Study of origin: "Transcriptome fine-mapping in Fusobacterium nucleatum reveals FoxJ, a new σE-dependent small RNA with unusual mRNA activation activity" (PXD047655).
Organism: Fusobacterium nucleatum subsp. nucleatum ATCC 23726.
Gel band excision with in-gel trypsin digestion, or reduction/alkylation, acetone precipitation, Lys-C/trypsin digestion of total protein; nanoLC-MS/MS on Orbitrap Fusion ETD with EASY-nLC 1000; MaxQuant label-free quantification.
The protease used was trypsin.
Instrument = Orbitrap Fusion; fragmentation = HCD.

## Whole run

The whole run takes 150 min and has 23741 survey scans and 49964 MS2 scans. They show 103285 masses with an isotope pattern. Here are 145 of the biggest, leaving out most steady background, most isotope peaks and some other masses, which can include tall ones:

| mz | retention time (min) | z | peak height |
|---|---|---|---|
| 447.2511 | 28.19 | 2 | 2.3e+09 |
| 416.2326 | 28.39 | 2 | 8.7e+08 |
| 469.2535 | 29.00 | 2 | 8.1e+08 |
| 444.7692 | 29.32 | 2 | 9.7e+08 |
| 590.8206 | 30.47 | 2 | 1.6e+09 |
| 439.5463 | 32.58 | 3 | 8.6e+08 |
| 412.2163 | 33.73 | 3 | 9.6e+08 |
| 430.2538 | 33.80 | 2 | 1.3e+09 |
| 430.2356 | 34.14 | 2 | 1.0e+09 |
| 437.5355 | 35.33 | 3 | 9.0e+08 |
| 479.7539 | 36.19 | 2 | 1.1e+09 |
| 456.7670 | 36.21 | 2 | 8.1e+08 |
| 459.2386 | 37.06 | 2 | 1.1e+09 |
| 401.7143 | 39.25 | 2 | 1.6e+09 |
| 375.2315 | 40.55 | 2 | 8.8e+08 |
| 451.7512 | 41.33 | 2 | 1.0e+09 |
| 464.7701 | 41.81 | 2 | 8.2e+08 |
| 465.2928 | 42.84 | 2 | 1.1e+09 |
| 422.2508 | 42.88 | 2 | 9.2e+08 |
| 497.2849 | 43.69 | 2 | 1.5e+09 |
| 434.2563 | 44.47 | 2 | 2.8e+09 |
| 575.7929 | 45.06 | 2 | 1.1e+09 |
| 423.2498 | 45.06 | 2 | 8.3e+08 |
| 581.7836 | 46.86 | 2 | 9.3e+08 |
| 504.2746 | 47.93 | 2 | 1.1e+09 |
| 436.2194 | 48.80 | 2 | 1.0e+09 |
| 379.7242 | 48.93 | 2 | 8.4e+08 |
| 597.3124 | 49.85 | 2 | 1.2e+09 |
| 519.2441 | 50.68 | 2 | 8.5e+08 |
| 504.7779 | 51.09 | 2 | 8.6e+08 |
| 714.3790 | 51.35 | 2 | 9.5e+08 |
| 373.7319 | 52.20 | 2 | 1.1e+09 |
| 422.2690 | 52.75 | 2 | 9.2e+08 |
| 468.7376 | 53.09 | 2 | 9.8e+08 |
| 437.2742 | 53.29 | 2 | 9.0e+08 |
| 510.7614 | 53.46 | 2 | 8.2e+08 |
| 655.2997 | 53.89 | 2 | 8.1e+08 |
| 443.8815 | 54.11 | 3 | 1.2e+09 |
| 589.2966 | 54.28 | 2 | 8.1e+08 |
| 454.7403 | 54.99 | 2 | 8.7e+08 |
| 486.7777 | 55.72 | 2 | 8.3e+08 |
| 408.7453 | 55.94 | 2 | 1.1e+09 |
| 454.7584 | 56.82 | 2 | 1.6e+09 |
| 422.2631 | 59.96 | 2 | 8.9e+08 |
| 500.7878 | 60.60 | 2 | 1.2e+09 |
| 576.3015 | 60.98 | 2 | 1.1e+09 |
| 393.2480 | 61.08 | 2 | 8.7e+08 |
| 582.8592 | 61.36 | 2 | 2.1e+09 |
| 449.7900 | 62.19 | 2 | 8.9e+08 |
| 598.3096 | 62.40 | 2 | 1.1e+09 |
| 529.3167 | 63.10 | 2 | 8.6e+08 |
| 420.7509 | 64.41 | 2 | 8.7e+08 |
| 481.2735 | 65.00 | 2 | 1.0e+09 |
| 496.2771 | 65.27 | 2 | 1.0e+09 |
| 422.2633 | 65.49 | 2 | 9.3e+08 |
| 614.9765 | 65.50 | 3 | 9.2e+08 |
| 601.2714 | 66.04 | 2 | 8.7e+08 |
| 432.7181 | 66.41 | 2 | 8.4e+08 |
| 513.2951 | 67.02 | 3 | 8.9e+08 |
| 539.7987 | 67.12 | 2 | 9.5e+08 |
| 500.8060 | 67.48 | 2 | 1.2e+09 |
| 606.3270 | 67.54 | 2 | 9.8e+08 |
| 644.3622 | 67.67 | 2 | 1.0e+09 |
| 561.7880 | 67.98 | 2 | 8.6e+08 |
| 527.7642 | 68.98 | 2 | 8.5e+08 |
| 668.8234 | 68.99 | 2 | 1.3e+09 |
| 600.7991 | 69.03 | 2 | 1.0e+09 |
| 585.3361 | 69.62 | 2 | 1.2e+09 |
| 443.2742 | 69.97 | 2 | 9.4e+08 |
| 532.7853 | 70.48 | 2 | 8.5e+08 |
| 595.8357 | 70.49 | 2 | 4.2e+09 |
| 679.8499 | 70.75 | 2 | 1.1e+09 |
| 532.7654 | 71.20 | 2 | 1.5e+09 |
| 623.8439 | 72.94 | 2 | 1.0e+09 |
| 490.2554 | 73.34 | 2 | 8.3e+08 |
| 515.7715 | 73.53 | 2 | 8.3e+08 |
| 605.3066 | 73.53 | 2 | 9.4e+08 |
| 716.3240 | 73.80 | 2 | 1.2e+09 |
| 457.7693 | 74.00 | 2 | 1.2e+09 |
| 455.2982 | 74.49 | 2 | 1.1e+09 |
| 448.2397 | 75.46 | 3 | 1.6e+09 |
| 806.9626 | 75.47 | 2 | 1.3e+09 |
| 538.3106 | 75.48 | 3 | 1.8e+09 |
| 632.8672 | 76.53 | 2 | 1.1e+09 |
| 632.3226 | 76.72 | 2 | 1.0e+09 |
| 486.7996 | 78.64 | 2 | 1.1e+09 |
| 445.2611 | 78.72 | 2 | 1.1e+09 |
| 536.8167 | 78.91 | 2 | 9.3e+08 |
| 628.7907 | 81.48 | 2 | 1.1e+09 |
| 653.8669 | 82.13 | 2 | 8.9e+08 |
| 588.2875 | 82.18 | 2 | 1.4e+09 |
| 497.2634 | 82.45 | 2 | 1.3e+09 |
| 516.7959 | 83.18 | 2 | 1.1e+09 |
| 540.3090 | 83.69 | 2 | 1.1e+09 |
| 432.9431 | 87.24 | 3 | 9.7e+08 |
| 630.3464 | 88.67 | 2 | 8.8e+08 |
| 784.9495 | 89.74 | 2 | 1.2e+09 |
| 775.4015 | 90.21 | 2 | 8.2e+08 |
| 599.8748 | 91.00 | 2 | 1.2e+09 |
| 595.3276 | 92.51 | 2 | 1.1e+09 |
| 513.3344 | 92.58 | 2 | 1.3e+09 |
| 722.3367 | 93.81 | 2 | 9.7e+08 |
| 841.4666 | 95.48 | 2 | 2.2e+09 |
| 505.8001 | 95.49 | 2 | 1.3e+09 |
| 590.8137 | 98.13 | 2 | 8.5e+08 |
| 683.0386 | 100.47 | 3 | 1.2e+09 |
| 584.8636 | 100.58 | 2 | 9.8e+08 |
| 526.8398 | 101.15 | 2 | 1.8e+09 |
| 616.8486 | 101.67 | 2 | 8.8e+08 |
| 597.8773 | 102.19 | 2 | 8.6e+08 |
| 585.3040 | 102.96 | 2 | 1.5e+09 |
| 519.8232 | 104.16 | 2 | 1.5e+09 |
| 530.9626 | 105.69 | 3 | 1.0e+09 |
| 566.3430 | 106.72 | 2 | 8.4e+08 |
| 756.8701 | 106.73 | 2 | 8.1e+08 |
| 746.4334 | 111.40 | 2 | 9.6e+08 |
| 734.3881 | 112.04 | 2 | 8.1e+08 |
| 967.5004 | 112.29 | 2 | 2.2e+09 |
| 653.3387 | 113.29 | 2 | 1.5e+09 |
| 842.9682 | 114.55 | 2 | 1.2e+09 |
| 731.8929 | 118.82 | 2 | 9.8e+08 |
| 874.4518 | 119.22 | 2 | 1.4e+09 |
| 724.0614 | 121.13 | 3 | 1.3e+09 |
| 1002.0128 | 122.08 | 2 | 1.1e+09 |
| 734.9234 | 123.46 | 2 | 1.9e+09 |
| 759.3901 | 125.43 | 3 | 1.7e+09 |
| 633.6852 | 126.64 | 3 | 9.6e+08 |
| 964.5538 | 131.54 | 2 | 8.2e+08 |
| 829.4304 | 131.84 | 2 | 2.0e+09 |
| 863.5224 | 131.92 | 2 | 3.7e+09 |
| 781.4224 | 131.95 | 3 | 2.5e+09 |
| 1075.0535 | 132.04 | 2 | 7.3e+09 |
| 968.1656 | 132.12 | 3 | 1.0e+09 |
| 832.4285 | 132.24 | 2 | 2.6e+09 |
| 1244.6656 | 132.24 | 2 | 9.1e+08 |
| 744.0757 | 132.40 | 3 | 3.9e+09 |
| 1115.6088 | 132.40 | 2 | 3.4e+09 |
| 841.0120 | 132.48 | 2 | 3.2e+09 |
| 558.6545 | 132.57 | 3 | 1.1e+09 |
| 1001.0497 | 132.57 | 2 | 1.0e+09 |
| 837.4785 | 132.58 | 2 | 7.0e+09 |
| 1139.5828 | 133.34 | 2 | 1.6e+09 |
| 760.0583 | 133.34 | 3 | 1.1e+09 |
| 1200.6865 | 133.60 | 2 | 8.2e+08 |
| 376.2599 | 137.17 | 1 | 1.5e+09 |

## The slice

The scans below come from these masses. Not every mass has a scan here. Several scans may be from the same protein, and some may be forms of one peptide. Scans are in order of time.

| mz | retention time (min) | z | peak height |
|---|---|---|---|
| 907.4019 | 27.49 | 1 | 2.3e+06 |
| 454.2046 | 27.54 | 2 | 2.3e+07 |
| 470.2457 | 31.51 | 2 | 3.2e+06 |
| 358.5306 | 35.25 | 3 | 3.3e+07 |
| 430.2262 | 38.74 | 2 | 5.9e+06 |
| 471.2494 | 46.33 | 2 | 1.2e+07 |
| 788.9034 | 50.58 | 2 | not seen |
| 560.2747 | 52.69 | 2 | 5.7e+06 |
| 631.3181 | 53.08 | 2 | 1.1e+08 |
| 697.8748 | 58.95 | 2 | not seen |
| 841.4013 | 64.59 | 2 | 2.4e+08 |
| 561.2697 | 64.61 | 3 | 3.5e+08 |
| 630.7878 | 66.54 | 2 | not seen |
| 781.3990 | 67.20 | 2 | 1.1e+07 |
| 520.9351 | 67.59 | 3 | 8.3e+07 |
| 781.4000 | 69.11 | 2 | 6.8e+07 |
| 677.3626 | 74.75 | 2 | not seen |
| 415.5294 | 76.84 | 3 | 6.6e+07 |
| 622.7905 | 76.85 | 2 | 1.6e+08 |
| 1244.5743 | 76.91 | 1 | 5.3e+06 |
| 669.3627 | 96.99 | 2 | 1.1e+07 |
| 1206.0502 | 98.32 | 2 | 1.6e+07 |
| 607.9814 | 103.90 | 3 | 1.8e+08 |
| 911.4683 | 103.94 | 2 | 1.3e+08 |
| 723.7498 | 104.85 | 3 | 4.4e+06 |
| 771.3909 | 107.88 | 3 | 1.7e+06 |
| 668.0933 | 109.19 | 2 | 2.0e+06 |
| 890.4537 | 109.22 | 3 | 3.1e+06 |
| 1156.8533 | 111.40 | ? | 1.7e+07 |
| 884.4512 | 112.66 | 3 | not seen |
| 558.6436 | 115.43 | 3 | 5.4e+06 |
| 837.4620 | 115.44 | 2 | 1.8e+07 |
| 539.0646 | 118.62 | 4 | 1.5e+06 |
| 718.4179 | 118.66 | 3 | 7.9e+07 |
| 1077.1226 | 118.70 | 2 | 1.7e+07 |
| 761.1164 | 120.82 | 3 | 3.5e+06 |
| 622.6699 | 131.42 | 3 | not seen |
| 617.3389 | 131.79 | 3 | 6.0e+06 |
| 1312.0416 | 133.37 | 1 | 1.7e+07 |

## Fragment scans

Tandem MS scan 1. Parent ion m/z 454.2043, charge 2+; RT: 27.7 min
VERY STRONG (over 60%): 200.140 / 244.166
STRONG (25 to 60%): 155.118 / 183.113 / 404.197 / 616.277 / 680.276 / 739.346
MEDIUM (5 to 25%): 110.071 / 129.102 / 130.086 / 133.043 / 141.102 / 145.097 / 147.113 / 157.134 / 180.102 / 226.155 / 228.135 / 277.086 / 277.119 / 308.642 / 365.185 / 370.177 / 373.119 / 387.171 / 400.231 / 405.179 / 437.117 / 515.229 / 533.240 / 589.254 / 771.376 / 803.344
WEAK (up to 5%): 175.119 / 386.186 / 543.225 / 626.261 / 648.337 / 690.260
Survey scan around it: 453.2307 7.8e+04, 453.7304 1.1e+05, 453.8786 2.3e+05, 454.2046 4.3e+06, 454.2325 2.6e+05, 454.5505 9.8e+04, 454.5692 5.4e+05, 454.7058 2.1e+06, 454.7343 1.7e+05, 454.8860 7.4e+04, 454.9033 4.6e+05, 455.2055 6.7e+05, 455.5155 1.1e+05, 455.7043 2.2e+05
First choice: NIM(ox)EC(cam)PK
Est. probability: 0.99
Source protein: Large ribosomal subunit protein uL5 (rplE, Q8RIG8)
Marked peaks:
* 147.113 = y1+
* 244.166 = y2+
* 404.197 = y3+
* 533.240 = y4+
* 680.276 = y5+
* 228.135 = b2+
* 129.102 = y1-H2O+
* 130.086 = y1-NH3+
* 226.155 = y2-H2O+
* 386.186 = y3-H2O+
* 387.171 = y3-NH3+
* 515.229 = y4-H2O+
* 616.277 = y5-CH4SO+
* 200.140 = a2+
* 277.086 = int M(ox)E
* 437.117 = int M(ox)EC(cam)
* 133.043 = C(cam) immonium

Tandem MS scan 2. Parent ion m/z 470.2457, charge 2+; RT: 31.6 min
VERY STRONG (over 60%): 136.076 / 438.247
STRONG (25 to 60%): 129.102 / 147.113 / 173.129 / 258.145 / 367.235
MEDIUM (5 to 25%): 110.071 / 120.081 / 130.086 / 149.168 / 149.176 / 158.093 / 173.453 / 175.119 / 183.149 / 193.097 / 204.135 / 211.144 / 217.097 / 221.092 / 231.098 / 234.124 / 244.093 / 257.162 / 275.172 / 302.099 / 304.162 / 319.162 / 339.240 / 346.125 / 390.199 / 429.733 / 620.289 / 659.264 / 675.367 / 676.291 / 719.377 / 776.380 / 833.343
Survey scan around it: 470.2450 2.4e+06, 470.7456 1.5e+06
First choice: SITM(ox)VSSAK
Est. probability: 0.45
Competing matches: VTSGIYDGK [0.10]
Source protein: Large ribosomal subunit protein uL5 (rplE, Q8RIG8), if the peptide is right
Marked peaks for the leading candidate:
* 147.113 = y1+
* 129.102 = y1-H2O+
* 130.086 = y1-NH3+
* 675.367 = y7-CH4SO+
* 173.129 = a2+
* 438.247 = precursor-CH4SO++

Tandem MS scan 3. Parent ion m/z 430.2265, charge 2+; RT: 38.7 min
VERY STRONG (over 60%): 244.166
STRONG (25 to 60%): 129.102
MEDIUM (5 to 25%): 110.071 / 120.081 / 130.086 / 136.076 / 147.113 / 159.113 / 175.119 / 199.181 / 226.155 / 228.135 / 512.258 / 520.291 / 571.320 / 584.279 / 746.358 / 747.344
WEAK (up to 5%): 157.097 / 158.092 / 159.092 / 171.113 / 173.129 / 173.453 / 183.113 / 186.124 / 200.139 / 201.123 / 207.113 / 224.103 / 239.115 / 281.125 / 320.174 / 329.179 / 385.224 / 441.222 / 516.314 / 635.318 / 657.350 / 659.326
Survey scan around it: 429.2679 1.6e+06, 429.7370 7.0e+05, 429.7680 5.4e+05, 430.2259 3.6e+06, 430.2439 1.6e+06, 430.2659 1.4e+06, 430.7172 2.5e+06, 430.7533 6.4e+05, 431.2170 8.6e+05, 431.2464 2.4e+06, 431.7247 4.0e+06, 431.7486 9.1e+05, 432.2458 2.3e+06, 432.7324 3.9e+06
First choice: ISFAHER
Est. probability: 0.99
Source protein: Putative CoA-substrate-specific enzyme activase (HMPREF0397_0893, D5RCF8)
Marked peaks:
* 175.119 = y1+
* 441.222 = y3+
* 512.258 = y4+
* 659.326 = y5+
* 746.358 = y6+
* 201.123 = b2+
* 158.092 = y1-NH3+
* 183.113 = b2-H2O+
* 173.129 = a2+
* 110.071 = H immonium
* 120.081 = F immonium

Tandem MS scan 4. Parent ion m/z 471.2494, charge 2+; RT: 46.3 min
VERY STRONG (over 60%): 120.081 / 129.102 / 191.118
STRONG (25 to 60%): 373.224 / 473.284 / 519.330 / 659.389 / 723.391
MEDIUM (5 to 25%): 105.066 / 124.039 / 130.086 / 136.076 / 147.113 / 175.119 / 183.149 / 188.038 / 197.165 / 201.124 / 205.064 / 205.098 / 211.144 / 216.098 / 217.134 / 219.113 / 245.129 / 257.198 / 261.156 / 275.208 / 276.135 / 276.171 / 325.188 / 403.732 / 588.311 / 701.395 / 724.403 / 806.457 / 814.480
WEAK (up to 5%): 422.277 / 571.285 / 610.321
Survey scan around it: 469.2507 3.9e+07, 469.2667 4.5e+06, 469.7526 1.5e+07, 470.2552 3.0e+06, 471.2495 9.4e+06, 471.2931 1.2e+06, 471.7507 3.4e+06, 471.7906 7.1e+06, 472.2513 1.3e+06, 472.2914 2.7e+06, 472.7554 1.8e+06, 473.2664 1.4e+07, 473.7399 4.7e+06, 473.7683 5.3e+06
First choice: AFGM(ox)PFKK
Est. probability: 0.99
Source protein: Large ribosomal subunit protein uL5 (rplE, Q8RIG8)
Marked peaks:
* 147.113 = y1+
* 275.208 = y2+
* 422.277 = y3+
* 519.330 = y4+
* 723.391 = y6+
* 219.113 = b2+
* 276.135 = b3+
* 129.102 = y1-H2O+
* 130.086 = y1-NH3+
* 257.198 = y2-H2O+
* 659.389 = y6-CH4SO+
* 806.457 = y7-CH4SO+
* 191.118 = a2+
* 205.064 = int GM(ox)
* 205.098 = int FG
* 217.134 = int PF-CO
* 245.129 = int PF
* 276.171 = int FK
* 373.224 = int PFK
* 120.081 = F immonium

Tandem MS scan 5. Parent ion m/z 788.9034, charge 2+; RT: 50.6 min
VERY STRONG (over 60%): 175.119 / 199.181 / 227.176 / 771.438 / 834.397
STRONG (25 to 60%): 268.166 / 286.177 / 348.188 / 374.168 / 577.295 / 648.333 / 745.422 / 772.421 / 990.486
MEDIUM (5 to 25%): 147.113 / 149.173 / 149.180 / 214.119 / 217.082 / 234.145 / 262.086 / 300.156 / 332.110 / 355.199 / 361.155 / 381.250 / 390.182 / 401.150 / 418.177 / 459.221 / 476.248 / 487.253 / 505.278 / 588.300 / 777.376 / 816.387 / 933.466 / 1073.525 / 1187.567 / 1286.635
First choice: IIVNM(ox)GVGEATQNSK
Est. probability: 0.99
Source protein: Large ribosomal subunit protein uL5 (rplE, Q8RIG8)
Marked peaks:
* 147.113 = y1+
* 234.145 = y2+
* 348.188 = y3+
* 476.248 = y4+
* 577.295 = y5+
* 648.333 = y6+
* 777.376 = y7+
* 834.397 = y8+
* 933.466 = y9+
* 990.486 = y10+
* 227.176 = b2+
* 459.221 = y4-NH3+
* 816.387 = y8-H2O+
* 1073.525 = y11-CH4SO+
* 1187.567 = y12-CH4SO+
* 1286.635 = y13-CH4SO+
* 199.181 = a2+
* 214.119 = int VN
* 262.086 = int NM(ox)
* 361.155 = int VNM(ox)
* 418.177 = int VNM(ox)G

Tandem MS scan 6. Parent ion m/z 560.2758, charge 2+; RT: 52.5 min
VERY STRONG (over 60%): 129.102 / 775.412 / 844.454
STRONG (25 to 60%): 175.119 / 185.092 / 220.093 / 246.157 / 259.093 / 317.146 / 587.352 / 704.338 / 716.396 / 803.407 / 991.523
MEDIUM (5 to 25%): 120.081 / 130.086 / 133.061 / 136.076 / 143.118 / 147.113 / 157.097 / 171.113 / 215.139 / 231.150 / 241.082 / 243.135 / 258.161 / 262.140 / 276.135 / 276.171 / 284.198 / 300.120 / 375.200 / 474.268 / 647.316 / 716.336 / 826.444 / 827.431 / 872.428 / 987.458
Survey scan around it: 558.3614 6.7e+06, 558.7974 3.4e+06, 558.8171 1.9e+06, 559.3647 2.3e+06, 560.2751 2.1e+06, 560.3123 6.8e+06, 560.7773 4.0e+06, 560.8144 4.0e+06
First choice: VRDFEGVPSN
Est. probability: 0.99
Source protein: Large ribosomal subunit protein uL5 (rplE, Q8RIG8)
Marked peaks:
* 133.061 = y1+
* 220.093 = y2+
* 317.146 = y3+
* 647.316 = b5+
* 704.338 = b6+
* 803.407 = b7+
* 300.120 = y3-NH3+
* 775.412 = a7+
* 120.081 = F immonium

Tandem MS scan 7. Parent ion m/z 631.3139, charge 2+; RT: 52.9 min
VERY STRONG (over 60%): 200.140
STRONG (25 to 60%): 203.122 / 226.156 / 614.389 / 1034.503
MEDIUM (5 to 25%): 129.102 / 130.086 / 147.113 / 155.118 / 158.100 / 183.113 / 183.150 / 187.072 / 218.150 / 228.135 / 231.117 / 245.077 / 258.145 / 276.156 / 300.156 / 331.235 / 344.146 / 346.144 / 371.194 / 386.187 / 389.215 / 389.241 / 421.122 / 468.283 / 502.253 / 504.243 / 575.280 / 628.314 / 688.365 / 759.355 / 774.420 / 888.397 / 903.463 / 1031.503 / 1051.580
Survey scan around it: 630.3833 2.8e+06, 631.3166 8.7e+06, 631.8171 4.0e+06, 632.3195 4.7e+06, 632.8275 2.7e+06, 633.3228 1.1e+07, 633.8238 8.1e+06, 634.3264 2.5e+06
Compared with scan 1, the neutral mass is about 354.22 Da heavier. Recurring here: scan 1's b2+ and y1+. Shifted by that mass: that scan's y5+ to 1034.503 (y8+ here).
First choice: NIMEC(cam)PKLEK
Est. probability: 0.90
Source protein: Large ribosomal subunit protein uL5 (rplE, Q8RIG8)
Marked peaks:
* 147.113 = y1+
* 276.156 = y2+
* 389.241 = y3+
* 614.389 = y5+
* 774.420 = y6+
* 903.463 = y7+
* 1034.503 = y8+
* 228.135 = b2+
* 129.102 = y1-H2O+
* 130.086 = y1-NH3+
* 258.145 = y2-H2O+
* 200.140 = a2+
* 226.156 = int PK
* 386.187 = int C(cam)PK
* 421.122 = int MEC(cam)
* 468.283 = int PKLE

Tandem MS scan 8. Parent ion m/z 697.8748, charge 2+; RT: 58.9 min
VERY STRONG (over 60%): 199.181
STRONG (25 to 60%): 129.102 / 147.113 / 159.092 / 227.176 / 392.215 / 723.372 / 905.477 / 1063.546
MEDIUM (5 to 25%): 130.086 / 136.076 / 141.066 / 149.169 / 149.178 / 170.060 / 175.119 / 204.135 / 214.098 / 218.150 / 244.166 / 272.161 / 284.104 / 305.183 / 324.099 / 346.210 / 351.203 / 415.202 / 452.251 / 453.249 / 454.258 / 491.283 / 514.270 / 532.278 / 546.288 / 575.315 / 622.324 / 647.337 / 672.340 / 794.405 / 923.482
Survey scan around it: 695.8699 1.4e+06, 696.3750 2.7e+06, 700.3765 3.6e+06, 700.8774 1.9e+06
First choice: (cam)-LLGMSITMVSSAK
Est. probability: 0.40
Competing matches: LLGM(cam)SITMVSSAK [0.20]
Source protein: Large ribosomal subunit protein uL5 (rplE, Q8RIG8), if the peptide is right
Marked peaks for the leading candidate:
* 147.113 = y1+
* 218.150 = y2+
* 305.183 = y3+
* 392.215 = y4+
* 491.283 = y5+
* 622.324 = y6+
* 723.372 = y7+
* 923.482 = y9+
* 129.102 = y1-H2O+
* 130.086 = y1-NH3+
* 905.477 = y9-H2O+

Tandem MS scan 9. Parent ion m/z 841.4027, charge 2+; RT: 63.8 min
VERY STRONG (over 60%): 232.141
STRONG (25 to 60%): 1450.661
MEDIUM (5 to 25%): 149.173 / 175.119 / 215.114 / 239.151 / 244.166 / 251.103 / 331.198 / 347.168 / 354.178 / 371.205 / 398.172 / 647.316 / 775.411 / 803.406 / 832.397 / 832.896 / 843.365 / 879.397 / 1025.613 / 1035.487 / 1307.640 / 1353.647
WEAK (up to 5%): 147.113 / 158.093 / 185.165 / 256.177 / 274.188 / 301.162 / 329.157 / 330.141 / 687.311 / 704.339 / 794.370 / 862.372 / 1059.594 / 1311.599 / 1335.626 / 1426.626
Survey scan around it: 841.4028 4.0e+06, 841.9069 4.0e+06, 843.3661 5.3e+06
Against scan 6, this peptide measures about 562.25 Da heavier. The peaks in common include that scan's b5+, b6+ and b7+. Moved by the same mass: scan 6's y3+ to 879.397 (y8+ here).
First choice: VRDFEGVPSNSFDGR
Est. probability: 0.99
Source protein: Large ribosomal subunit protein uL5 (rplE, Q8RIG8)
Marked peaks:
* 175.119 = y1+
* 232.141 = y2+
* 347.168 = y3+
* 879.397 = y8+
* 1035.487 = y10+
* 1311.599 = y12+
* 1426.626 = y13+
* 256.177 = b2+
* 371.205 = b3+
* 647.316 = b5+
* 704.339 = b6+
* 803.406 = b7+
* 1335.626 = b12+
* 1450.661 = b13+
* 158.093 = y1-NH3+
* 215.114 = y2-NH3+
* 329.157 = y3-H2O+
* 330.141 = y3-NH3+
* 862.372 = y8-NH3+
* 239.151 = b2-NH3+
* 354.178 = b3-NH3+
* 687.311 = b6-NH3+
* 775.411 = a7+
* 1307.640 = a12+
* 832.397 = precursor-H2O++
* 832.896 = precursor-NH3++

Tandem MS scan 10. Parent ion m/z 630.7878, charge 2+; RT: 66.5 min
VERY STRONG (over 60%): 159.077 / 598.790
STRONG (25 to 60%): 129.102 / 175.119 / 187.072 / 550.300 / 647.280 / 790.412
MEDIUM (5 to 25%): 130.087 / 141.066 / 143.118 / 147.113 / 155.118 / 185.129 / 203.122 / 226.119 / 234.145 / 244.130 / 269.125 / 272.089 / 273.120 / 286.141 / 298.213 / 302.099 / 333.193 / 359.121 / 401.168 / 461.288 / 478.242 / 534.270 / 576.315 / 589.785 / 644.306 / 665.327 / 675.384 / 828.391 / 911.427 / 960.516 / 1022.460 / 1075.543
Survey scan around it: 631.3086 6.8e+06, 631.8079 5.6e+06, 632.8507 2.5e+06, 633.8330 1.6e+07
First choice: ERM(ox)YDFLDR
Est. probability: 0.99
Source protein: Large ribosomal subunit protein uL5 (rplE, Q8RIG8)
Marked peaks:
* 175.119 = y1+
* 550.300 = y4+
* 665.327 = y5+
* 828.391 = y6+
* 273.120 = y2-NH3+
* 911.427 = y7-CH4SO+
* 269.125 = b2-NH3+
* 647.280 = b5-CH4SO+
* 1022.460 = b8-CH4SO+
* 598.790 = precursor-CH4SO++

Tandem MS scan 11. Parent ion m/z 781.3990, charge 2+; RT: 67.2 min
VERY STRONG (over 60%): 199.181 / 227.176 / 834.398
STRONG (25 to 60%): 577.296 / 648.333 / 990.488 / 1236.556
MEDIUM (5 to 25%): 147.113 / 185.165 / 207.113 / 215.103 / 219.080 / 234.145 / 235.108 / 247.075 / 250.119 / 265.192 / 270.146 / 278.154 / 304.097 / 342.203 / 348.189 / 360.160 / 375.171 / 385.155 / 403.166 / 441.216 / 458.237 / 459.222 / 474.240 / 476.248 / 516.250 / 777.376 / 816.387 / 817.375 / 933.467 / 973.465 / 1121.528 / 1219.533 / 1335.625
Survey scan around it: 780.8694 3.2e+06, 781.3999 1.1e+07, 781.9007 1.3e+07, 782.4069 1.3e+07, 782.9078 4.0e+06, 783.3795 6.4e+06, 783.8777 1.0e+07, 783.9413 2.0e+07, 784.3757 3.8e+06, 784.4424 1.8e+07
Against scan 5, this peptide measures about 15.01 Da lighter. The peaks in common include scan 5's y3+, y4+, y5+, y6+, y7+, y8+, y9+ and y10+.
First choice: IIVN(deam)MGVGEATQNSK
Est. probability: 0.99
Source protein: Large ribosomal subunit protein uL5 (rplE, Q8RIG8)
Marked peaks:
* 147.113 = y1+
* 234.145 = y2+
* 348.189 = y3+
* 476.248 = y4+
* 577.296 = y5+
* 648.333 = y6+
* 777.376 = y7+
* 834.398 = y8+
* 933.467 = y9+
* 990.488 = y10+
* 1121.528 = y11+
* 1236.556 = y12+
* 1335.625 = y13+
* 227.176 = b2+
* 458.237 = y4-H2O+
* 459.222 = y4-NH3+
* 816.387 = y8-H2O+
* 817.375 = y8-NH3+
* 973.465 = y10-NH3+
* 1219.533 = y12-NH3+
* 199.181 = a2+
* 215.103 = int VN(deam)
* 219.080 = int N(deam)M-CO
* 247.075 = int N(deam)M
* 304.097 = int N(deam)MG
* 403.166 = int VN(deam)MG

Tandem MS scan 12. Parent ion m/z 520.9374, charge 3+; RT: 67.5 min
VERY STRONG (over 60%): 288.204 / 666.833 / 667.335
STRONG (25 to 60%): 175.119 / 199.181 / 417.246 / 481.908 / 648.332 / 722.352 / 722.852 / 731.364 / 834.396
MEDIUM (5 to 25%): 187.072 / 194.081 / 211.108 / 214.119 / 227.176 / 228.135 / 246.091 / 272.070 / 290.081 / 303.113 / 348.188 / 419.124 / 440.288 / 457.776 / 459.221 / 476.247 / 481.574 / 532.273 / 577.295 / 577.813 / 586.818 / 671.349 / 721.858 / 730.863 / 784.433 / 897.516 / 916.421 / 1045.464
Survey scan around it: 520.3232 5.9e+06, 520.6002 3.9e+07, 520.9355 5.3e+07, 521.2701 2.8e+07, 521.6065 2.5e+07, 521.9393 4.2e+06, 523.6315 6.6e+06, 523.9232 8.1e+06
Compared with scan 11, the neutral mass is about 0.99 Da lighter. Recurring here: that scan's b2+, y3+, y4+, y5+, y6+ and y8+.
First choice: IIVNMGVGEATQNSK
Est. probability: 0.90
Competing matches: VQC(cam)EEILRDEIR selected as M+1 [0.05]
Source protein: Large ribosomal subunit protein uL5 (rplE, Q8RIG8)
Marked peaks for the leading candidate:
* 348.188 = y3+
* 476.247 = y4+
* 577.295 = y5+
* 648.332 = y6+
* 834.396 = y8+
* 227.176 = b2+
* 440.288 = b4+
* 784.433 = b8+
* 459.221 = y4-NH3+
* 199.181 = a2+
* 214.119 = int GVG
* 303.113 = int NMG

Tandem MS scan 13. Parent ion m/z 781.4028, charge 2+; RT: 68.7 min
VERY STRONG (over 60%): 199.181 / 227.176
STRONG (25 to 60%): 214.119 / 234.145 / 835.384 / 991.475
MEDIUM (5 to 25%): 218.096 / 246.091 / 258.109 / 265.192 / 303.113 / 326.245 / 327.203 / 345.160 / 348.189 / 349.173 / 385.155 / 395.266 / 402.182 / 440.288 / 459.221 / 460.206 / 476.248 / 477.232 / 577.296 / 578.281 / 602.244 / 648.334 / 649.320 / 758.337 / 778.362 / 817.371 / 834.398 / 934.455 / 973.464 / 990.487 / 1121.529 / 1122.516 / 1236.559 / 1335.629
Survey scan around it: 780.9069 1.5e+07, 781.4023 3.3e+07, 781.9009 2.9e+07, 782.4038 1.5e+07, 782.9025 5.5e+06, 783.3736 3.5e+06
The same precursor as scan 11, but 2 min later. A modification may sit on another residue here, which would move the fragments between the two sites. Recurring here: scan 11's b2+, y2+, y12+ and y13+.
First choice: IIVNMGVGEATQN(deam)SK
Est. probability: 0.95
Source protein: Large ribosomal subunit protein uL5 (rplE, Q8RIG8)
Marked peaks:
* 234.145 = y2+
* 349.173 = y3+
* 477.232 = y4+
* 578.281 = y5+
* 649.320 = y6+
* 778.362 = y7+
* 835.384 = y8+
* 934.455 = y9+
* 991.475 = y10+
* 1122.516 = y11+
* 1236.559 = y12+
* 1335.629 = y13+
* 227.176 = b2+
* 326.245 = b3+
* 440.288 = b4+
* 459.221 = y4-H2O+
* 460.206 = y4-NH3+
* 817.371 = y8-H2O+
* 973.464 = y10-H2O+
* 199.181 = a2+
* 214.119 = int VN
* 218.096 = int NM-CO
* 246.091 = int NM
* 258.109 = int GEA
* 303.113 = int NMG
* 327.203 = int IVN
* 345.160 = int VNM
* 402.182 = int VNMG

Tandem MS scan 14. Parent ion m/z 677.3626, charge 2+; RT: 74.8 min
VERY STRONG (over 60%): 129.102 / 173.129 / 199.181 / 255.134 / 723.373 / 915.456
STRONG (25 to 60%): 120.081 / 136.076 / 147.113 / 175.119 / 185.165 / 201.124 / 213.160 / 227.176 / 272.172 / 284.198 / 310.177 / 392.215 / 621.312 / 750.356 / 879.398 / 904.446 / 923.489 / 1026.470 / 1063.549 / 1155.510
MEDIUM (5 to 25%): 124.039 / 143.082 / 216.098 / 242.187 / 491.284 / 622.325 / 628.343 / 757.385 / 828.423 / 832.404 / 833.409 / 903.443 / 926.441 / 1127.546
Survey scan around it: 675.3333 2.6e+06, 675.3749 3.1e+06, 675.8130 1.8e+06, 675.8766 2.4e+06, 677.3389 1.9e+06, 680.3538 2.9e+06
First choice: LLGM(ox)SITMVSSAK
Est. probability: 0.99
Source protein: Large ribosomal subunit protein uL5 (rplE, Q8RIG8)
Marked peaks:
* 147.113 = y1+
* 392.215 = y4+
* 491.284 = y5+
* 622.325 = y6+
* 723.373 = y7+
* 923.489 = y9+
* 1127.546 = y11+
* 227.176 = b2+
* 284.198 = b3+
* 129.102 = y1-H2O+
* 201.124 = y2-NH3+
* 1063.549 = y11-CH4SO+
* 199.181 = a2+
Probable second peptide in the scan: SIEFEEANNFR/2 at m/z 678.32, with y1+ 175.119, y5+ 621.312, y6+ 750.356, y7+ 879.398, y8+ 1026.470, y9+ 1155.510

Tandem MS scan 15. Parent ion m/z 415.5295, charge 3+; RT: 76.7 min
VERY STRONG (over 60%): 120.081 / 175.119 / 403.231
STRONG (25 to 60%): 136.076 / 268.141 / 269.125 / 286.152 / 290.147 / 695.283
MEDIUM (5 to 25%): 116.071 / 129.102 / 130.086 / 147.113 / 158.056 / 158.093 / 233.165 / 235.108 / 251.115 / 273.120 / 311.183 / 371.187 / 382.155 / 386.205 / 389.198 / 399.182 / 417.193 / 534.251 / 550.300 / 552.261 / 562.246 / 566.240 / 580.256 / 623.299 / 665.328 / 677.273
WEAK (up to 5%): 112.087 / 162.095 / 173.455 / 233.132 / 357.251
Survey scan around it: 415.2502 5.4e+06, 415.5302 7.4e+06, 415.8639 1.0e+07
Compared with scan 10, the neutral mass is about 15.99 Da lighter. The peaks in common include that scan's y1+, y4+ and y5+.
First choice: ERMYDFLDR
Est. probability: 0.99
Source protein: Large ribosomal subunit protein uL5 (rplE, Q8RIG8)
Marked peaks:
* 175.119 = y1+
* 290.147 = y2+
* 403.231 = y3+
* 550.300 = y4+
* 665.328 = y5+
* 286.152 = b2+
* 417.193 = b3+
* 580.256 = b4+
* 695.283 = b5+
* 158.093 = y1-NH3+
* 273.120 = y2-NH3+
* 386.205 = y3-NH3+
* 268.141 = b2-H2O+
* 269.125 = b2-NH3+
* 399.182 = b3-H2O+
* 562.246 = b4-H2O+
* 677.273 = b5-H2O+
* 389.198 = a3+
* 552.261 = a4+
* 566.240 = int RMYD
* 112.087 = R-NH3 immonium
* 120.081 = F immonium
* 136.076 = Y immonium

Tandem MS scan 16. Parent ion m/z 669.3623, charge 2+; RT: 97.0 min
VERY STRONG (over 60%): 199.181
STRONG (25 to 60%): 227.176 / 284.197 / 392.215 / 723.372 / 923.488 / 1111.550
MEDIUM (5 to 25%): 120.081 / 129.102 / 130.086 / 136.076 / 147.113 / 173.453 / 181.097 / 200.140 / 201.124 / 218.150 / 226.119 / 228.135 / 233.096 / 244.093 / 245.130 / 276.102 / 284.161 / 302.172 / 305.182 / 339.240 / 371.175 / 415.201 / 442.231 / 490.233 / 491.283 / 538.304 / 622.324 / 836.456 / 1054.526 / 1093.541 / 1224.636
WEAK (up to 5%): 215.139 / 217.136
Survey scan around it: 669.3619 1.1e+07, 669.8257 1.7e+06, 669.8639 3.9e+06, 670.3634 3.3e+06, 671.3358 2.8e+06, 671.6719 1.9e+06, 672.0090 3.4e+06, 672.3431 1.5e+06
Against scan 14, the neutral mass is about 16.00 Da lighter. The peaks in common include that scan's b2+, b3+, y1+, y4+, y5+, y6+, y7+ and y9+. Moved by the same mass: scan 14's y11+ to 1111.550.
First choice: LLGMSITMVSSAK
Est. probability: 0.99
Source protein: Large ribosomal subunit protein uL5 (rplE, Q8RIG8)
Marked peaks:
* 147.113 = y1+
* 218.150 = y2+
* 305.182 = y3+
* 392.215 = y4+
* 491.283 = y5+
* 622.324 = y6+
* 723.372 = y7+
* 836.456 = y8+
* 923.488 = y9+
* 1054.526 = y10+
* 1111.550 = y11+
* 1224.636 = y12+
* 227.176 = b2+
* 284.197 = b3+
* 129.102 = y1-H2O+
* 130.086 = y1-NH3+
* 200.140 = y2-H2O+
* 201.124 = y2-NH3+
* 1093.541 = y11-H2O+
* 199.181 = a2+
* 215.139 = int IT
* 233.096 = int TM
* 276.102 = int GMS
* 284.161 = int SIT-H2O
* 302.172 = int SIT

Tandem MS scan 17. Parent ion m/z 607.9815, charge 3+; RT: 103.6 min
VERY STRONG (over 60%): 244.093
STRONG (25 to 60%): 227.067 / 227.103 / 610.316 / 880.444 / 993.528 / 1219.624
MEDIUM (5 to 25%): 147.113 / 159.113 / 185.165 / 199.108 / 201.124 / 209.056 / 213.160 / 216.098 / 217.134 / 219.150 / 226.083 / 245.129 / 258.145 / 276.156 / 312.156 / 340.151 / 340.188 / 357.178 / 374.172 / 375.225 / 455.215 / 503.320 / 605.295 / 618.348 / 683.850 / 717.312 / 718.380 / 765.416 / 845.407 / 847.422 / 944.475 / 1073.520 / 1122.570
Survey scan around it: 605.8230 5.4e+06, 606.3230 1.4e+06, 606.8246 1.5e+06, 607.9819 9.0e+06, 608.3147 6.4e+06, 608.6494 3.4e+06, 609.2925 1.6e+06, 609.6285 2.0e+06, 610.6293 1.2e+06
First choice: DQLVFPEIDFDKVEK
Est. probability: 0.99
Source protein: Large ribosomal subunit protein uL5 (rplE, Q8RIG8)
Marked peaks:
* 147.113 = y1+
* 276.156 = y2+
* 375.225 = y3+
* 503.320 = y4+
* 618.348 = y5+
* 765.416 = y6+
* 880.444 = y7+
* 993.528 = y8+
* 1122.570 = y9+
* 1219.624 = y10+
* 610.316 = y10++
* 683.850 = y11++
* 244.093 = b2+
* 357.178 = b3+
* 258.145 = y2-H2O+
* 226.083 = b2-H2O+
* 227.067 = b2-NH3+
* 340.151 = b3-NH3+
* 216.098 = a2+
* 185.165 = int LV-CO
* 199.108 = int PE-CO
* 213.160 = int LV
* 217.134 = int FP-CO
* 227.103 = int PE
* 245.129 = int FP
* 340.188 = int PEI
* 374.172 = int FPE
* 455.215 = int PEID
* 717.312 = int PEIDFD

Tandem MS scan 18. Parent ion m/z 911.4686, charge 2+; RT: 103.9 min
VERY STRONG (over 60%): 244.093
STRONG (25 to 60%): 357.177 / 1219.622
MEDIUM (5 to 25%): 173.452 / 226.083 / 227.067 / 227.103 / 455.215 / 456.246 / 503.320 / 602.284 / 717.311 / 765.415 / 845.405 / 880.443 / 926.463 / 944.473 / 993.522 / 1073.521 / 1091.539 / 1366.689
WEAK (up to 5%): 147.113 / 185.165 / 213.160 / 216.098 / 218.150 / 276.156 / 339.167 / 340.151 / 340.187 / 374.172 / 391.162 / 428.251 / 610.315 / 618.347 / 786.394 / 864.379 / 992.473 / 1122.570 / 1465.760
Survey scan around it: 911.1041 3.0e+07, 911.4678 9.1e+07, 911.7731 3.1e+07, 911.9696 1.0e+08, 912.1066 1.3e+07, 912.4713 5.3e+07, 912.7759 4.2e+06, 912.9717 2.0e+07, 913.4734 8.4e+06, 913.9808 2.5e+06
The same neutral mass as scan 17, in a different charge state and at about the same time. Recurring here: scan 17's y4+, y5+, y6+, y7+, y8+, y9+, y10+ and y10++.
First choice: DQLVFPEIDFDKVEK
Est. probability: 0.99
Source protein: Large ribosomal subunit protein uL5 (rplE, Q8RIG8)
Marked peaks:
* 147.113 = y1+
* 276.156 = y2+
* 503.320 = y4+
* 618.347 = y5+
* 765.415 = y6+
* 880.443 = y7+
* 993.522 = y8+
* 1122.570 = y9+
* 1219.622 = y10+
* 610.315 = y10++
* 1366.689 = y11+
* 1465.760 = y12+
* 244.093 = b2+
* 357.177 = b3+
* 456.246 = b4+
* 226.083 = b2-H2O+
* 227.067 = b2-NH3+
* 339.167 = b3-H2O+
* 340.151 = b3-NH3+
* 216.098 = a2+
* 428.251 = a4+
* 185.165 = int LV-CO
* 213.160 = int LV
* 227.103 = int PE
* 340.187 = int PEI
* 374.172 = int FPE
* 455.215 = int PEID
* 602.284 = int PEIDF
* 717.311 = int PEIDFD

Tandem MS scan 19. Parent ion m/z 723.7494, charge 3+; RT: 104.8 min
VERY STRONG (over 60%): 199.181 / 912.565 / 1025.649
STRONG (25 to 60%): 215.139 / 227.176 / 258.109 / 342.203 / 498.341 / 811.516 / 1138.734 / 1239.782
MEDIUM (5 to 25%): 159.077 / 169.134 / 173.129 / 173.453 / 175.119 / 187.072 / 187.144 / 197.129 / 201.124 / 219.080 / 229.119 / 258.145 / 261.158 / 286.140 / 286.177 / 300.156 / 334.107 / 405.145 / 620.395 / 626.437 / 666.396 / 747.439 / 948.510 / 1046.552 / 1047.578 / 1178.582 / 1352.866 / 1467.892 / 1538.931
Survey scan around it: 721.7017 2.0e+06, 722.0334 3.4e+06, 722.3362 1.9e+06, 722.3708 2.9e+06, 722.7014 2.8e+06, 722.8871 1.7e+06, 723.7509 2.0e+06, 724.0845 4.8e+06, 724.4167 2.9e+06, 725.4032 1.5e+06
First choice: LIDAAM(ox)ADLTIITGQKPLLR
Est. probability: 0.99
Source protein: Large ribosomal subunit protein uL5 (rplE, Q8RIG8)
Marked peaks:
* 175.119 = y1+
* 498.341 = y4+
* 626.437 = y5+
* 811.516 = y7+
* 912.565 = y8+
* 1025.649 = y9+
* 1138.734 = y10+
* 1239.782 = y11+
* 620.395 = y11++
* 1352.866 = y12+
* 1467.892 = y13+
* 1538.931 = y14+
* 227.176 = b2+
* 342.203 = b3+
* 199.181 = a2+
* 159.077 = int TG
* 187.072 = int DA
* 187.144 = int LT-CO
* 197.129 = int LT-H2O
* 201.124 = int ID-CO
* 215.139 = int LT
* 219.080 = int AM(ox)
* 229.119 = int ID
* 258.109 = int DAA
* 300.156 = int IDA
* 334.107 = int M(ox)AD
* 405.145 = int DAAM(ox)

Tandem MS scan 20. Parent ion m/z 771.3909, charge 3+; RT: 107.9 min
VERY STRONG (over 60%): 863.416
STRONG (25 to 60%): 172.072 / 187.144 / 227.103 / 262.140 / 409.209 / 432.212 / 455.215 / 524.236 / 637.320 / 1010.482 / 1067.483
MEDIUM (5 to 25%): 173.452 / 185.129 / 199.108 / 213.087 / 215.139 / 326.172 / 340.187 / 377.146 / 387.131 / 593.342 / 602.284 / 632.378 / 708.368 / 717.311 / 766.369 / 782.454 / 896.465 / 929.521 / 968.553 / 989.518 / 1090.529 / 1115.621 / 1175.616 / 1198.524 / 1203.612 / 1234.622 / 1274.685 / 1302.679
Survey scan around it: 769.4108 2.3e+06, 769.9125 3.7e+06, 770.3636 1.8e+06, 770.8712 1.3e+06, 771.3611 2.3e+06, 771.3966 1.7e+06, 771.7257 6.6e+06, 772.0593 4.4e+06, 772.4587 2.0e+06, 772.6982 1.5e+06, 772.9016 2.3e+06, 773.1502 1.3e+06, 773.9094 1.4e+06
First choice: GNYSVGLRDQLVFPEIDFDK
Est. probability: 0.99
Source protein: Large ribosomal subunit protein uL5 (rplE, Q8RIG8)
Marked peaks:
* 262.140 = y2+
* 409.209 = y3+
* 524.236 = y4+
* 637.320 = y5+
* 766.369 = y6+
* 863.416 = y7+
* 432.212 = y7++
* 1010.482 = y8+
* 896.465 = y15++
* 989.518 = y17++
* 172.072 = b2+
* 1090.529 = b10+
* 1203.612 = b11+
* 1302.679 = b12+
* 1175.616 = a11+
* 1274.685 = a12+
* 199.108 = int PE-CO
* 227.103 = int PE
* 340.187 = int PEI
* 455.215 = int PEID
* 602.284 = int PEIDF
* 717.311 = int PEIDFD

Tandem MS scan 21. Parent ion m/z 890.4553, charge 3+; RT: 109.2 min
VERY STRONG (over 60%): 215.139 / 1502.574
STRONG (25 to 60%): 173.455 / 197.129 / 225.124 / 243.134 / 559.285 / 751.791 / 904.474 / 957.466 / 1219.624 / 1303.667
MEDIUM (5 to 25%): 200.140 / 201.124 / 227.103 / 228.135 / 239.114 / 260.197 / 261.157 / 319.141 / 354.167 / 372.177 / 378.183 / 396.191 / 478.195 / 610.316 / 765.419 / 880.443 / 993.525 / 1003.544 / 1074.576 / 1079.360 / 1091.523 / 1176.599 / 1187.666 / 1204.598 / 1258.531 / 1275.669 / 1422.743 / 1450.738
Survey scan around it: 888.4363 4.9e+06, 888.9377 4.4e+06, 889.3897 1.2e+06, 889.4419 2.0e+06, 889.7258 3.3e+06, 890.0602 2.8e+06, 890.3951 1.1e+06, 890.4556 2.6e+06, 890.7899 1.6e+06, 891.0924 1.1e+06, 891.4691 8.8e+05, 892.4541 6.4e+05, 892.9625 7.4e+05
Against scan 17, the neutral mass is about 847.42 Da heavier. The peaks in common include that scan's y6+, y7+, y8+, y10+ and y10++. Shifted by that mass: scan 17's b2+ to 1091.523 (b10+ here), b3+ to 1204.598 (b11+ here).
First choice: GN(deam)YSVGLRDQLVFPEIDFDKVEK
Est. probability: 0.90
Source protein: Large ribosomal subunit protein uL5 (rplE, Q8RIG8)
Marked peaks:
* 765.419 = y6+
* 880.443 = y7+
* 993.525 = y8+
* 1219.624 = y10+
* 610.316 = y10++
* 1074.576 = y18++
* 1091.523 = b10+
* 1204.598 = b11+
* 1303.667 = b12+
* 1450.738 = b13+
* 1176.599 = a11+
* 1275.669 = a12+
* 1422.743 = a13+

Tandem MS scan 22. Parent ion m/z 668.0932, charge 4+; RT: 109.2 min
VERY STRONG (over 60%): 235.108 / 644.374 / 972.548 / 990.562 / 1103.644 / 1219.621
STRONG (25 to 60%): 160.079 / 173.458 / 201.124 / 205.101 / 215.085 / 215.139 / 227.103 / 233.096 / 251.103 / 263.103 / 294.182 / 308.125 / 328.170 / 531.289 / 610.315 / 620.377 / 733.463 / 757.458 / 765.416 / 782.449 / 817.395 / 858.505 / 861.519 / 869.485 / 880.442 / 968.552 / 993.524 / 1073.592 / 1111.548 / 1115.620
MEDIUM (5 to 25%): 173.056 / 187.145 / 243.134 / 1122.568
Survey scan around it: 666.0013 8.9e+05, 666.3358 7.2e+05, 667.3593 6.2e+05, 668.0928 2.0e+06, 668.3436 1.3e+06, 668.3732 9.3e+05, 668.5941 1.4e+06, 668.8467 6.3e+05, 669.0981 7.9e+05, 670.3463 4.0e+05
Same neutral mass as scan 21, at another charge and at about the same time. Recurring here: that scan's y6+, y7+, y8+, y10+ and y10++.
First choice: GN(deam)YSVGLRDQLVFPEIDFDKVEK
Est. probability: 0.85
Source protein: Large ribosomal subunit protein uL5 (rplE, Q8RIG8)
Marked peaks:
* 765.416 = y6+
* 880.442 = y7+
* 993.524 = y8+
* 1122.568 = y9+
* 1219.621 = y10+
* 610.315 = y10++
* 173.056 = b2+
* 308.125 = a3+

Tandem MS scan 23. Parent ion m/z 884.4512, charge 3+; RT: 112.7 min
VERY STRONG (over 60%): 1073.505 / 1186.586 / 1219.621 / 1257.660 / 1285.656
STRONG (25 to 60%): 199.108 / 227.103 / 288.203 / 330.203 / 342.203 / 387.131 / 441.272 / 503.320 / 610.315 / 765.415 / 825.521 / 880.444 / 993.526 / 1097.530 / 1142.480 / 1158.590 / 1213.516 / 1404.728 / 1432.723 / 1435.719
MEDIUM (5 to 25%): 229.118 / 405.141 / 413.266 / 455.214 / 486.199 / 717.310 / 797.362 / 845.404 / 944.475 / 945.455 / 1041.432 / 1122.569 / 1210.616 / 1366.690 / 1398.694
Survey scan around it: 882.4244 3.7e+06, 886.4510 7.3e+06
Compared with scan 22, this peptide measures about 18.01 Da lighter. Recurring here: that scan's y6+, y7+, y8+, y9+, y10+ and y10++.
First choice: GN(-nh3)YSVGLRDQLVFPEIDFDKVEK
Est. probability: 0.70
Source protein: Large ribosomal subunit protein uL5 (rplE, Q8RIG8), if the peptide is right
Marked peaks:
* 503.320 = y4+
* 765.415 = y6+
* 880.444 = y7+
* 993.526 = y8+
* 1122.569 = y9+
* 1219.621 = y10+
* 610.315 = y10++
* 1366.690 = y11+
* 405.141 = b4+
* 1073.505 = b10+
* 1186.586 = b11+
* 1285.656 = b12+
* 1432.723 = b13+
* 387.131 = b4-H2O+
* 486.199 = b5-H2O+
* 1158.590 = a11+
* 1257.660 = a12+
* 1404.728 = a13+
* 199.108 = int PE-CO
* 227.103 = int PE
* 229.118 = int ID
* 455.214 = int PEID
* 717.310 = int PEIDFD

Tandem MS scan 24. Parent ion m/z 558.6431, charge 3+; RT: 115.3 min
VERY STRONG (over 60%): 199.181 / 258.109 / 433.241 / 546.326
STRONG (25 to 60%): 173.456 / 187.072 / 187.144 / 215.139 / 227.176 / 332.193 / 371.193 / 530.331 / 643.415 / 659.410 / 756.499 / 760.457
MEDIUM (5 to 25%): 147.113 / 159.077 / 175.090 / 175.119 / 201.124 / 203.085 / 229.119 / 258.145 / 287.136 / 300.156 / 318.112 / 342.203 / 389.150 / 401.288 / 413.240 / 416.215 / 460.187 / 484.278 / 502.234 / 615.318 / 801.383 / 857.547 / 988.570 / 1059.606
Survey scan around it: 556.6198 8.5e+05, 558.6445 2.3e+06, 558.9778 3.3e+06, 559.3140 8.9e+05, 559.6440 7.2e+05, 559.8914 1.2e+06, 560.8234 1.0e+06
First choice: LIDAAMADLTIITGQK
Est. probability: 0.99
Source protein: Large ribosomal subunit protein uL5 (rplE, Q8RIG8)
Marked peaks:
* 147.113 = y1+
* 332.193 = y3+
* 433.241 = y4+
* 546.326 = y5+
* 659.410 = y6+
* 760.457 = y7+
* 988.570 = y9+
* 1059.606 = y10+
* 227.176 = b2+
* 342.203 = b3+
* 413.240 = b4+
* 484.278 = b5+
* 615.318 = b6+
* 801.383 = b8+
* 258.145 = y2-NH3+
* 416.215 = y4-NH3+
* 199.181 = a2+
* 159.077 = int TG
* 175.090 = int AM-CO
* 187.072 = int DA
* 187.144 = int LT-CO
* 201.124 = int ID-CO
* 203.085 = int AM
* 215.139 = int LT
* 229.119 = int ID
* 258.109 = int DAA
* 287.136 = int TGQ
* 300.156 = int IDA
* 318.112 = int MAD
* 371.193 = int IDAA
* 389.150 = int DAAM

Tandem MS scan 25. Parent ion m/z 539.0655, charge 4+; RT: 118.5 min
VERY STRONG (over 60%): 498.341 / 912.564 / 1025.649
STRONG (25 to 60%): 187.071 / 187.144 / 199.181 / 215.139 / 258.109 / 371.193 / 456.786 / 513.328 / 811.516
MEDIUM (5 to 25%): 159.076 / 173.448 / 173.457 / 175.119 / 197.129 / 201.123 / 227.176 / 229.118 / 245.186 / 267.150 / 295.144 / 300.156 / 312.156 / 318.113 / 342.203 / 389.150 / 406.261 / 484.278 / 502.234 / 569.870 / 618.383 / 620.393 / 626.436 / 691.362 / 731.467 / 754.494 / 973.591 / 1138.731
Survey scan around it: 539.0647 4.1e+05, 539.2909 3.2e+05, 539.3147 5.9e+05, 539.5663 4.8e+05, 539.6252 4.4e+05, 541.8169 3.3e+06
Relative to scan 19, the neutral mass is about 15.99 Da lighter. Shared peaks include scan 19's y1+, y4+, y5+, y7+, y8+, y9+, y10+ and y11++.
First choice: LIDAAMADLTIITGQKPLLR
Est. probability: 0.99
Source protein: Large ribosomal subunit protein uL5 (rplE, Q8RIG8)
Marked peaks:
* 175.119 = y1+
* 498.341 = y4+
* 626.436 = y5+
* 754.494 = y6+
* 811.516 = y7+
* 406.261 = y7++
* 912.564 = y8+
* 456.786 = y8++
* 1025.649 = y9+
* 513.328 = y9++
* 1138.731 = y10+
* 569.870 = y10++
* 620.393 = y11++
* 227.176 = b2+
* 342.203 = b3+
* 484.278 = b5+
* 199.181 = a2+
* 159.076 = int TG
* 187.071 = int DA
* 187.144 = int LT-CO
* 197.129 = int LT-H2O
* 201.123 = int ID-CO
* 215.139 = int LT
* 229.118 = int ID
* 258.109 = int DAA
* 300.156 = int IDA
* 318.113 = int MAD
* 371.193 = int IDAA
* 389.150 = int DAAM

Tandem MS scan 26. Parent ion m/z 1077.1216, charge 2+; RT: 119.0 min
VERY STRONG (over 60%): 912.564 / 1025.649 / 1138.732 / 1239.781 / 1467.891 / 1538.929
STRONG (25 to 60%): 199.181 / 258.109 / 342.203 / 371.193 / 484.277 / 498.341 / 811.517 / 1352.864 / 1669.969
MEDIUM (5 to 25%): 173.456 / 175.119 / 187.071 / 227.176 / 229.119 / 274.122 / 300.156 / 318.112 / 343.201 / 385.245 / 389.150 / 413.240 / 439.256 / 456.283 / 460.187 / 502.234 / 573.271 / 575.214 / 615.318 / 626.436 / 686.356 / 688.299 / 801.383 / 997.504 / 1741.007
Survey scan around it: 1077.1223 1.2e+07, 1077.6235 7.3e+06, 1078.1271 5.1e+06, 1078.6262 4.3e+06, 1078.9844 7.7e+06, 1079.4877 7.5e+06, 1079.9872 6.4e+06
Same neutral mass as scan 25, at another charge and at about the same time. Shared peaks include that scan's b5+, y1+, y4+, y5+, y7+, y8+, y9+ and y10+.
First choice: LIDAAMADLTIITGQKPLLR
Est. probability: 0.99
Source protein: Large ribosomal subunit protein uL5 (rplE, Q8RIG8)
Marked peaks:
* 175.119 = y1+
* 498.341 = y4+
* 626.436 = y5+
* 811.517 = y7+
* 912.564 = y8+
* 1025.649 = y9+
* 1138.732 = y10+
* 1239.781 = y11+
* 1352.864 = y12+
* 1467.891 = y13+
* 1538.929 = y14+
* 1669.969 = y15+
* 1741.007 = y16+
* 227.176 = b2+
* 342.203 = b3+
* 413.240 = b4+
* 484.277 = b5+
* 615.318 = b6+
* 686.356 = b7+
* 801.383 = b8+
* 997.504 = b10-H2O+
* 199.181 = a2+
* 385.245 = a4+
* 456.283 = a5+
* 187.071 = int DA
* 229.119 = int ID
* 258.109 = int DAA
* 274.122 = int AAM
* 300.156 = int IDA
* 318.112 = int MAD
* 371.193 = int IDAA
* 389.150 = int DAAM

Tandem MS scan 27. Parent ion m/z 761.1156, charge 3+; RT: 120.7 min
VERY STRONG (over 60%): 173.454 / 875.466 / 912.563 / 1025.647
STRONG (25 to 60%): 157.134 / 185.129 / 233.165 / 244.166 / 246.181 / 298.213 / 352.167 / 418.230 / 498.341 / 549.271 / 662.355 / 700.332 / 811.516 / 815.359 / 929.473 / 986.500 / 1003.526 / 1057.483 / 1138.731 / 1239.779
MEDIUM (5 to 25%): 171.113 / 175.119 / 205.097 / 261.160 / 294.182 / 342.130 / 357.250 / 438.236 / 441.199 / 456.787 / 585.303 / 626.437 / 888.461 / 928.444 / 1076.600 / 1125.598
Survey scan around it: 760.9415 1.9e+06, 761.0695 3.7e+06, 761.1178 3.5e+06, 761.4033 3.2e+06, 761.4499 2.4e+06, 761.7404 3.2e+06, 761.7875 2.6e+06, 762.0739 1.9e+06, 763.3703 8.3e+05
Relative to scan 25, this peptide measures about 128.09 Da heavier. The peaks in common include that scan's y1+, y4+, y5+, y7+, y8+, y8++, y9+ and y10+.
First choice: KLIDAAMADLTIITGQKPLLR
Est. probability: 0.90
Source protein: Large ribosomal subunit protein uL5 (rplE, Q8RIG8)
Marked peaks:
* 175.119 = y1+
* 498.341 = y4+
* 626.437 = y5+
* 811.516 = y7+
* 912.563 = y8+
* 456.787 = y8++
* 1025.647 = y9+
* 1138.731 = y10+
* 1239.779 = y11+
* 929.473 = b9+
* 1125.598 = b11-H2O+

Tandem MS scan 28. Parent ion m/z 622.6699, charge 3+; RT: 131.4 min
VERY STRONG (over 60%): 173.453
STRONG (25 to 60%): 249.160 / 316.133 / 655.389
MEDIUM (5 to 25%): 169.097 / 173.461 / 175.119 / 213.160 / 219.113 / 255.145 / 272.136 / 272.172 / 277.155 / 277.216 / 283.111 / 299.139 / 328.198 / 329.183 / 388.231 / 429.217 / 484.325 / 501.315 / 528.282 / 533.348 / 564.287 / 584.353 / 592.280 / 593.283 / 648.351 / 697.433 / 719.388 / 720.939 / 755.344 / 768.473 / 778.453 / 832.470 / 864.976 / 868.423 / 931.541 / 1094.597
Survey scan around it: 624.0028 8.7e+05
First choice: M(ox)YDFLDRLVNVVLPR
Est. probability: 0.99
Source protein: Large ribosomal subunit protein uL5 (rplE, Q8RIG8)
Marked peaks:
* 175.119 = y1+
* 272.172 = y2+
* 484.325 = y4+
* 697.433 = y6+
* 533.348 = y9++
* 720.939 = y12++
* 778.453 = y13++
* 255.145 = y2-NH3+
* 283.111 = a2+

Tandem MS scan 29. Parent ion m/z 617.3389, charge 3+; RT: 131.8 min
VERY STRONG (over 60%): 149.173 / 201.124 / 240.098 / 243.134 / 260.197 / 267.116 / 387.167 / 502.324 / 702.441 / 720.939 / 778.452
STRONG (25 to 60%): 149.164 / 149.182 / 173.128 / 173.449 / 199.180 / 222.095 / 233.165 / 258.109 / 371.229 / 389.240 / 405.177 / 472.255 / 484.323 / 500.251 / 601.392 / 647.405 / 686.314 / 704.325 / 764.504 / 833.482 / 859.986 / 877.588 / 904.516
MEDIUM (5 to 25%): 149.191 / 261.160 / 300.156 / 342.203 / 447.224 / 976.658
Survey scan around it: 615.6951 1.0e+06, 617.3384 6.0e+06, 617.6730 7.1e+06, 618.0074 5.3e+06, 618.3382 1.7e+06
Relative to scan 28, this peptide measures about 15.99 Da lighter. Shared peaks include that scan's y4+, y12++ and y13++.
First choice: MYDFLDRLVNVVLPR
Est. probability: 0.90
Source protein: Large ribosomal subunit protein uL5 (rplE, Q8RIG8)
Marked peaks:
* 484.323 = y4+
* 647.405 = y11++
* 720.939 = y12++
* 778.452 = y13++
* 859.986 = y14++
* 267.116 = a2+
Probable second peptide in the scan: EQFIADLEAMTVLELK/3 at m/z 617.33, with b2+ 258.109, y2+ 260.197, y3+ 389.240, b3+ 405.177, y4+ 502.324, y5+ 601.392, y6+ 702.441, b6+ 704.325, y7+ 833.482, y8+ 904.516

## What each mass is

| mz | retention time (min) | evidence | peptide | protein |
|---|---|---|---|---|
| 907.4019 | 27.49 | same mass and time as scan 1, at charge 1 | NIM(ox)EC(cam)PK | rplE |
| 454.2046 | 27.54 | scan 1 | NIM(ox)EC(cam)PK | rplE |
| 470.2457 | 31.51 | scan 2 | SITM(ox)VSSAK (only a guess) | rplE, if the peptide is right |
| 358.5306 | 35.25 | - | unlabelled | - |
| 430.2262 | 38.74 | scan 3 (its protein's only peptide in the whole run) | ISFAHER | Putative CoA-substrate-specific enzyme activase (D5RCF8) (rests on one peptide) |
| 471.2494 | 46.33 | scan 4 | AFGM(ox)PFKK | rplE |
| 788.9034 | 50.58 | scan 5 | IIVNM(ox)GVGEATQNSK | rplE |
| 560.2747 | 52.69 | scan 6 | VRDFEGVPSN | rplE |
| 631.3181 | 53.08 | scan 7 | NIMEC(cam)PKLEK | rplE |
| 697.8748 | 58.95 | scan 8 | (cam)-LLGMSITMVSSAK (only a guess) | rplE, if the peptide is right |
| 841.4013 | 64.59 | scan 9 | VRDFEGVPSNSFDGR | rplE |
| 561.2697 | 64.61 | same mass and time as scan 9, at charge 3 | VRDFEGVPSNSFDGR | rplE |
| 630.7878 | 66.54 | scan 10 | ERM(ox)YDFLDR | rplE |
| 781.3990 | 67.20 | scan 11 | IIVN(deam)MGVGEATQNSK | rplE |
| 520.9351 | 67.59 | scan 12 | IIVNMGVGEATQNSK | rplE |
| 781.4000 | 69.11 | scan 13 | IIVNMGVGEATQN(deam)SK | rplE |
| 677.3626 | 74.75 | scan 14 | LLGM(ox)SITMVSSAK | rplE |
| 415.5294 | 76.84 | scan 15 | ERMYDFLDR | rplE |
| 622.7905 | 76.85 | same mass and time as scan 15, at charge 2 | ERMYDFLDR | rplE |
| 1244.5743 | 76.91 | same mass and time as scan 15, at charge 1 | ERMYDFLDR | rplE |
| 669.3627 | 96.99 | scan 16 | LLGMSITMVSSAK | rplE |
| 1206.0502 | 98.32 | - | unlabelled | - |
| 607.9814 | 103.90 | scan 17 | DQLVFPEIDFDKVEK | rplE |
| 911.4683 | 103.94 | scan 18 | DQLVFPEIDFDKVEK | rplE |
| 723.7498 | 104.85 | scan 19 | LIDAAM(ox)ADLTIITGQKPLLR | rplE |
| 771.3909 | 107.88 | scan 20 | GNYSVGLRDQLVFPEIDFDK | rplE |
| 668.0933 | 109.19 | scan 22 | GN(deam)YSVGLRDQLVFPEIDFDKVEK | rplE |
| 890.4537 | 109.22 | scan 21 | GN(deam)YSVGLRDQLVFPEIDFDKVEK | rplE |
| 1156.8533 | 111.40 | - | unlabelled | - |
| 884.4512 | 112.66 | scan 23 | GN(-nh3)YSVGLRDQLVFPEIDFDKVEK (uncertain) | rplE, if the peptide is right |
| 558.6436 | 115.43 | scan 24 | LIDAAMADLTIITGQK | rplE |
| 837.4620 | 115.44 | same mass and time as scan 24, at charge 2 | LIDAAMADLTIITGQK | rplE |
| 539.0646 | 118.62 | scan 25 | LIDAAMADLTIITGQKPLLR | rplE |
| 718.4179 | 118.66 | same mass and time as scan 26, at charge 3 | LIDAAMADLTIITGQKPLLR | rplE |
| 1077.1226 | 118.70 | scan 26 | LIDAAMADLTIITGQKPLLR | rplE |
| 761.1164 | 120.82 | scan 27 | KLIDAAMADLTIITGQKPLLR | rplE |
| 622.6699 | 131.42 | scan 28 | M(ox)YDFLDRLVNVVLPR | rplE |
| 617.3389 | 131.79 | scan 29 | MYDFLDRLVNVVLPR | rplE |
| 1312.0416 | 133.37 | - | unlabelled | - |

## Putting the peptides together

- Scans 1, 4, 5, 6, 7, 9, 10, 11, 12, 13, 14, 15, 16, 17, 18, 19, 20, 21, 22, 24, 25, 26, 27, 28 and 29: 15 peptides of Large ribosomal subunit protein uL5 (rplE, Q8RIG8). These scans cover residues 28-72, 98-165 and 176-183 of its 183 residues. Scans 2, 8 and 23 may belong here too.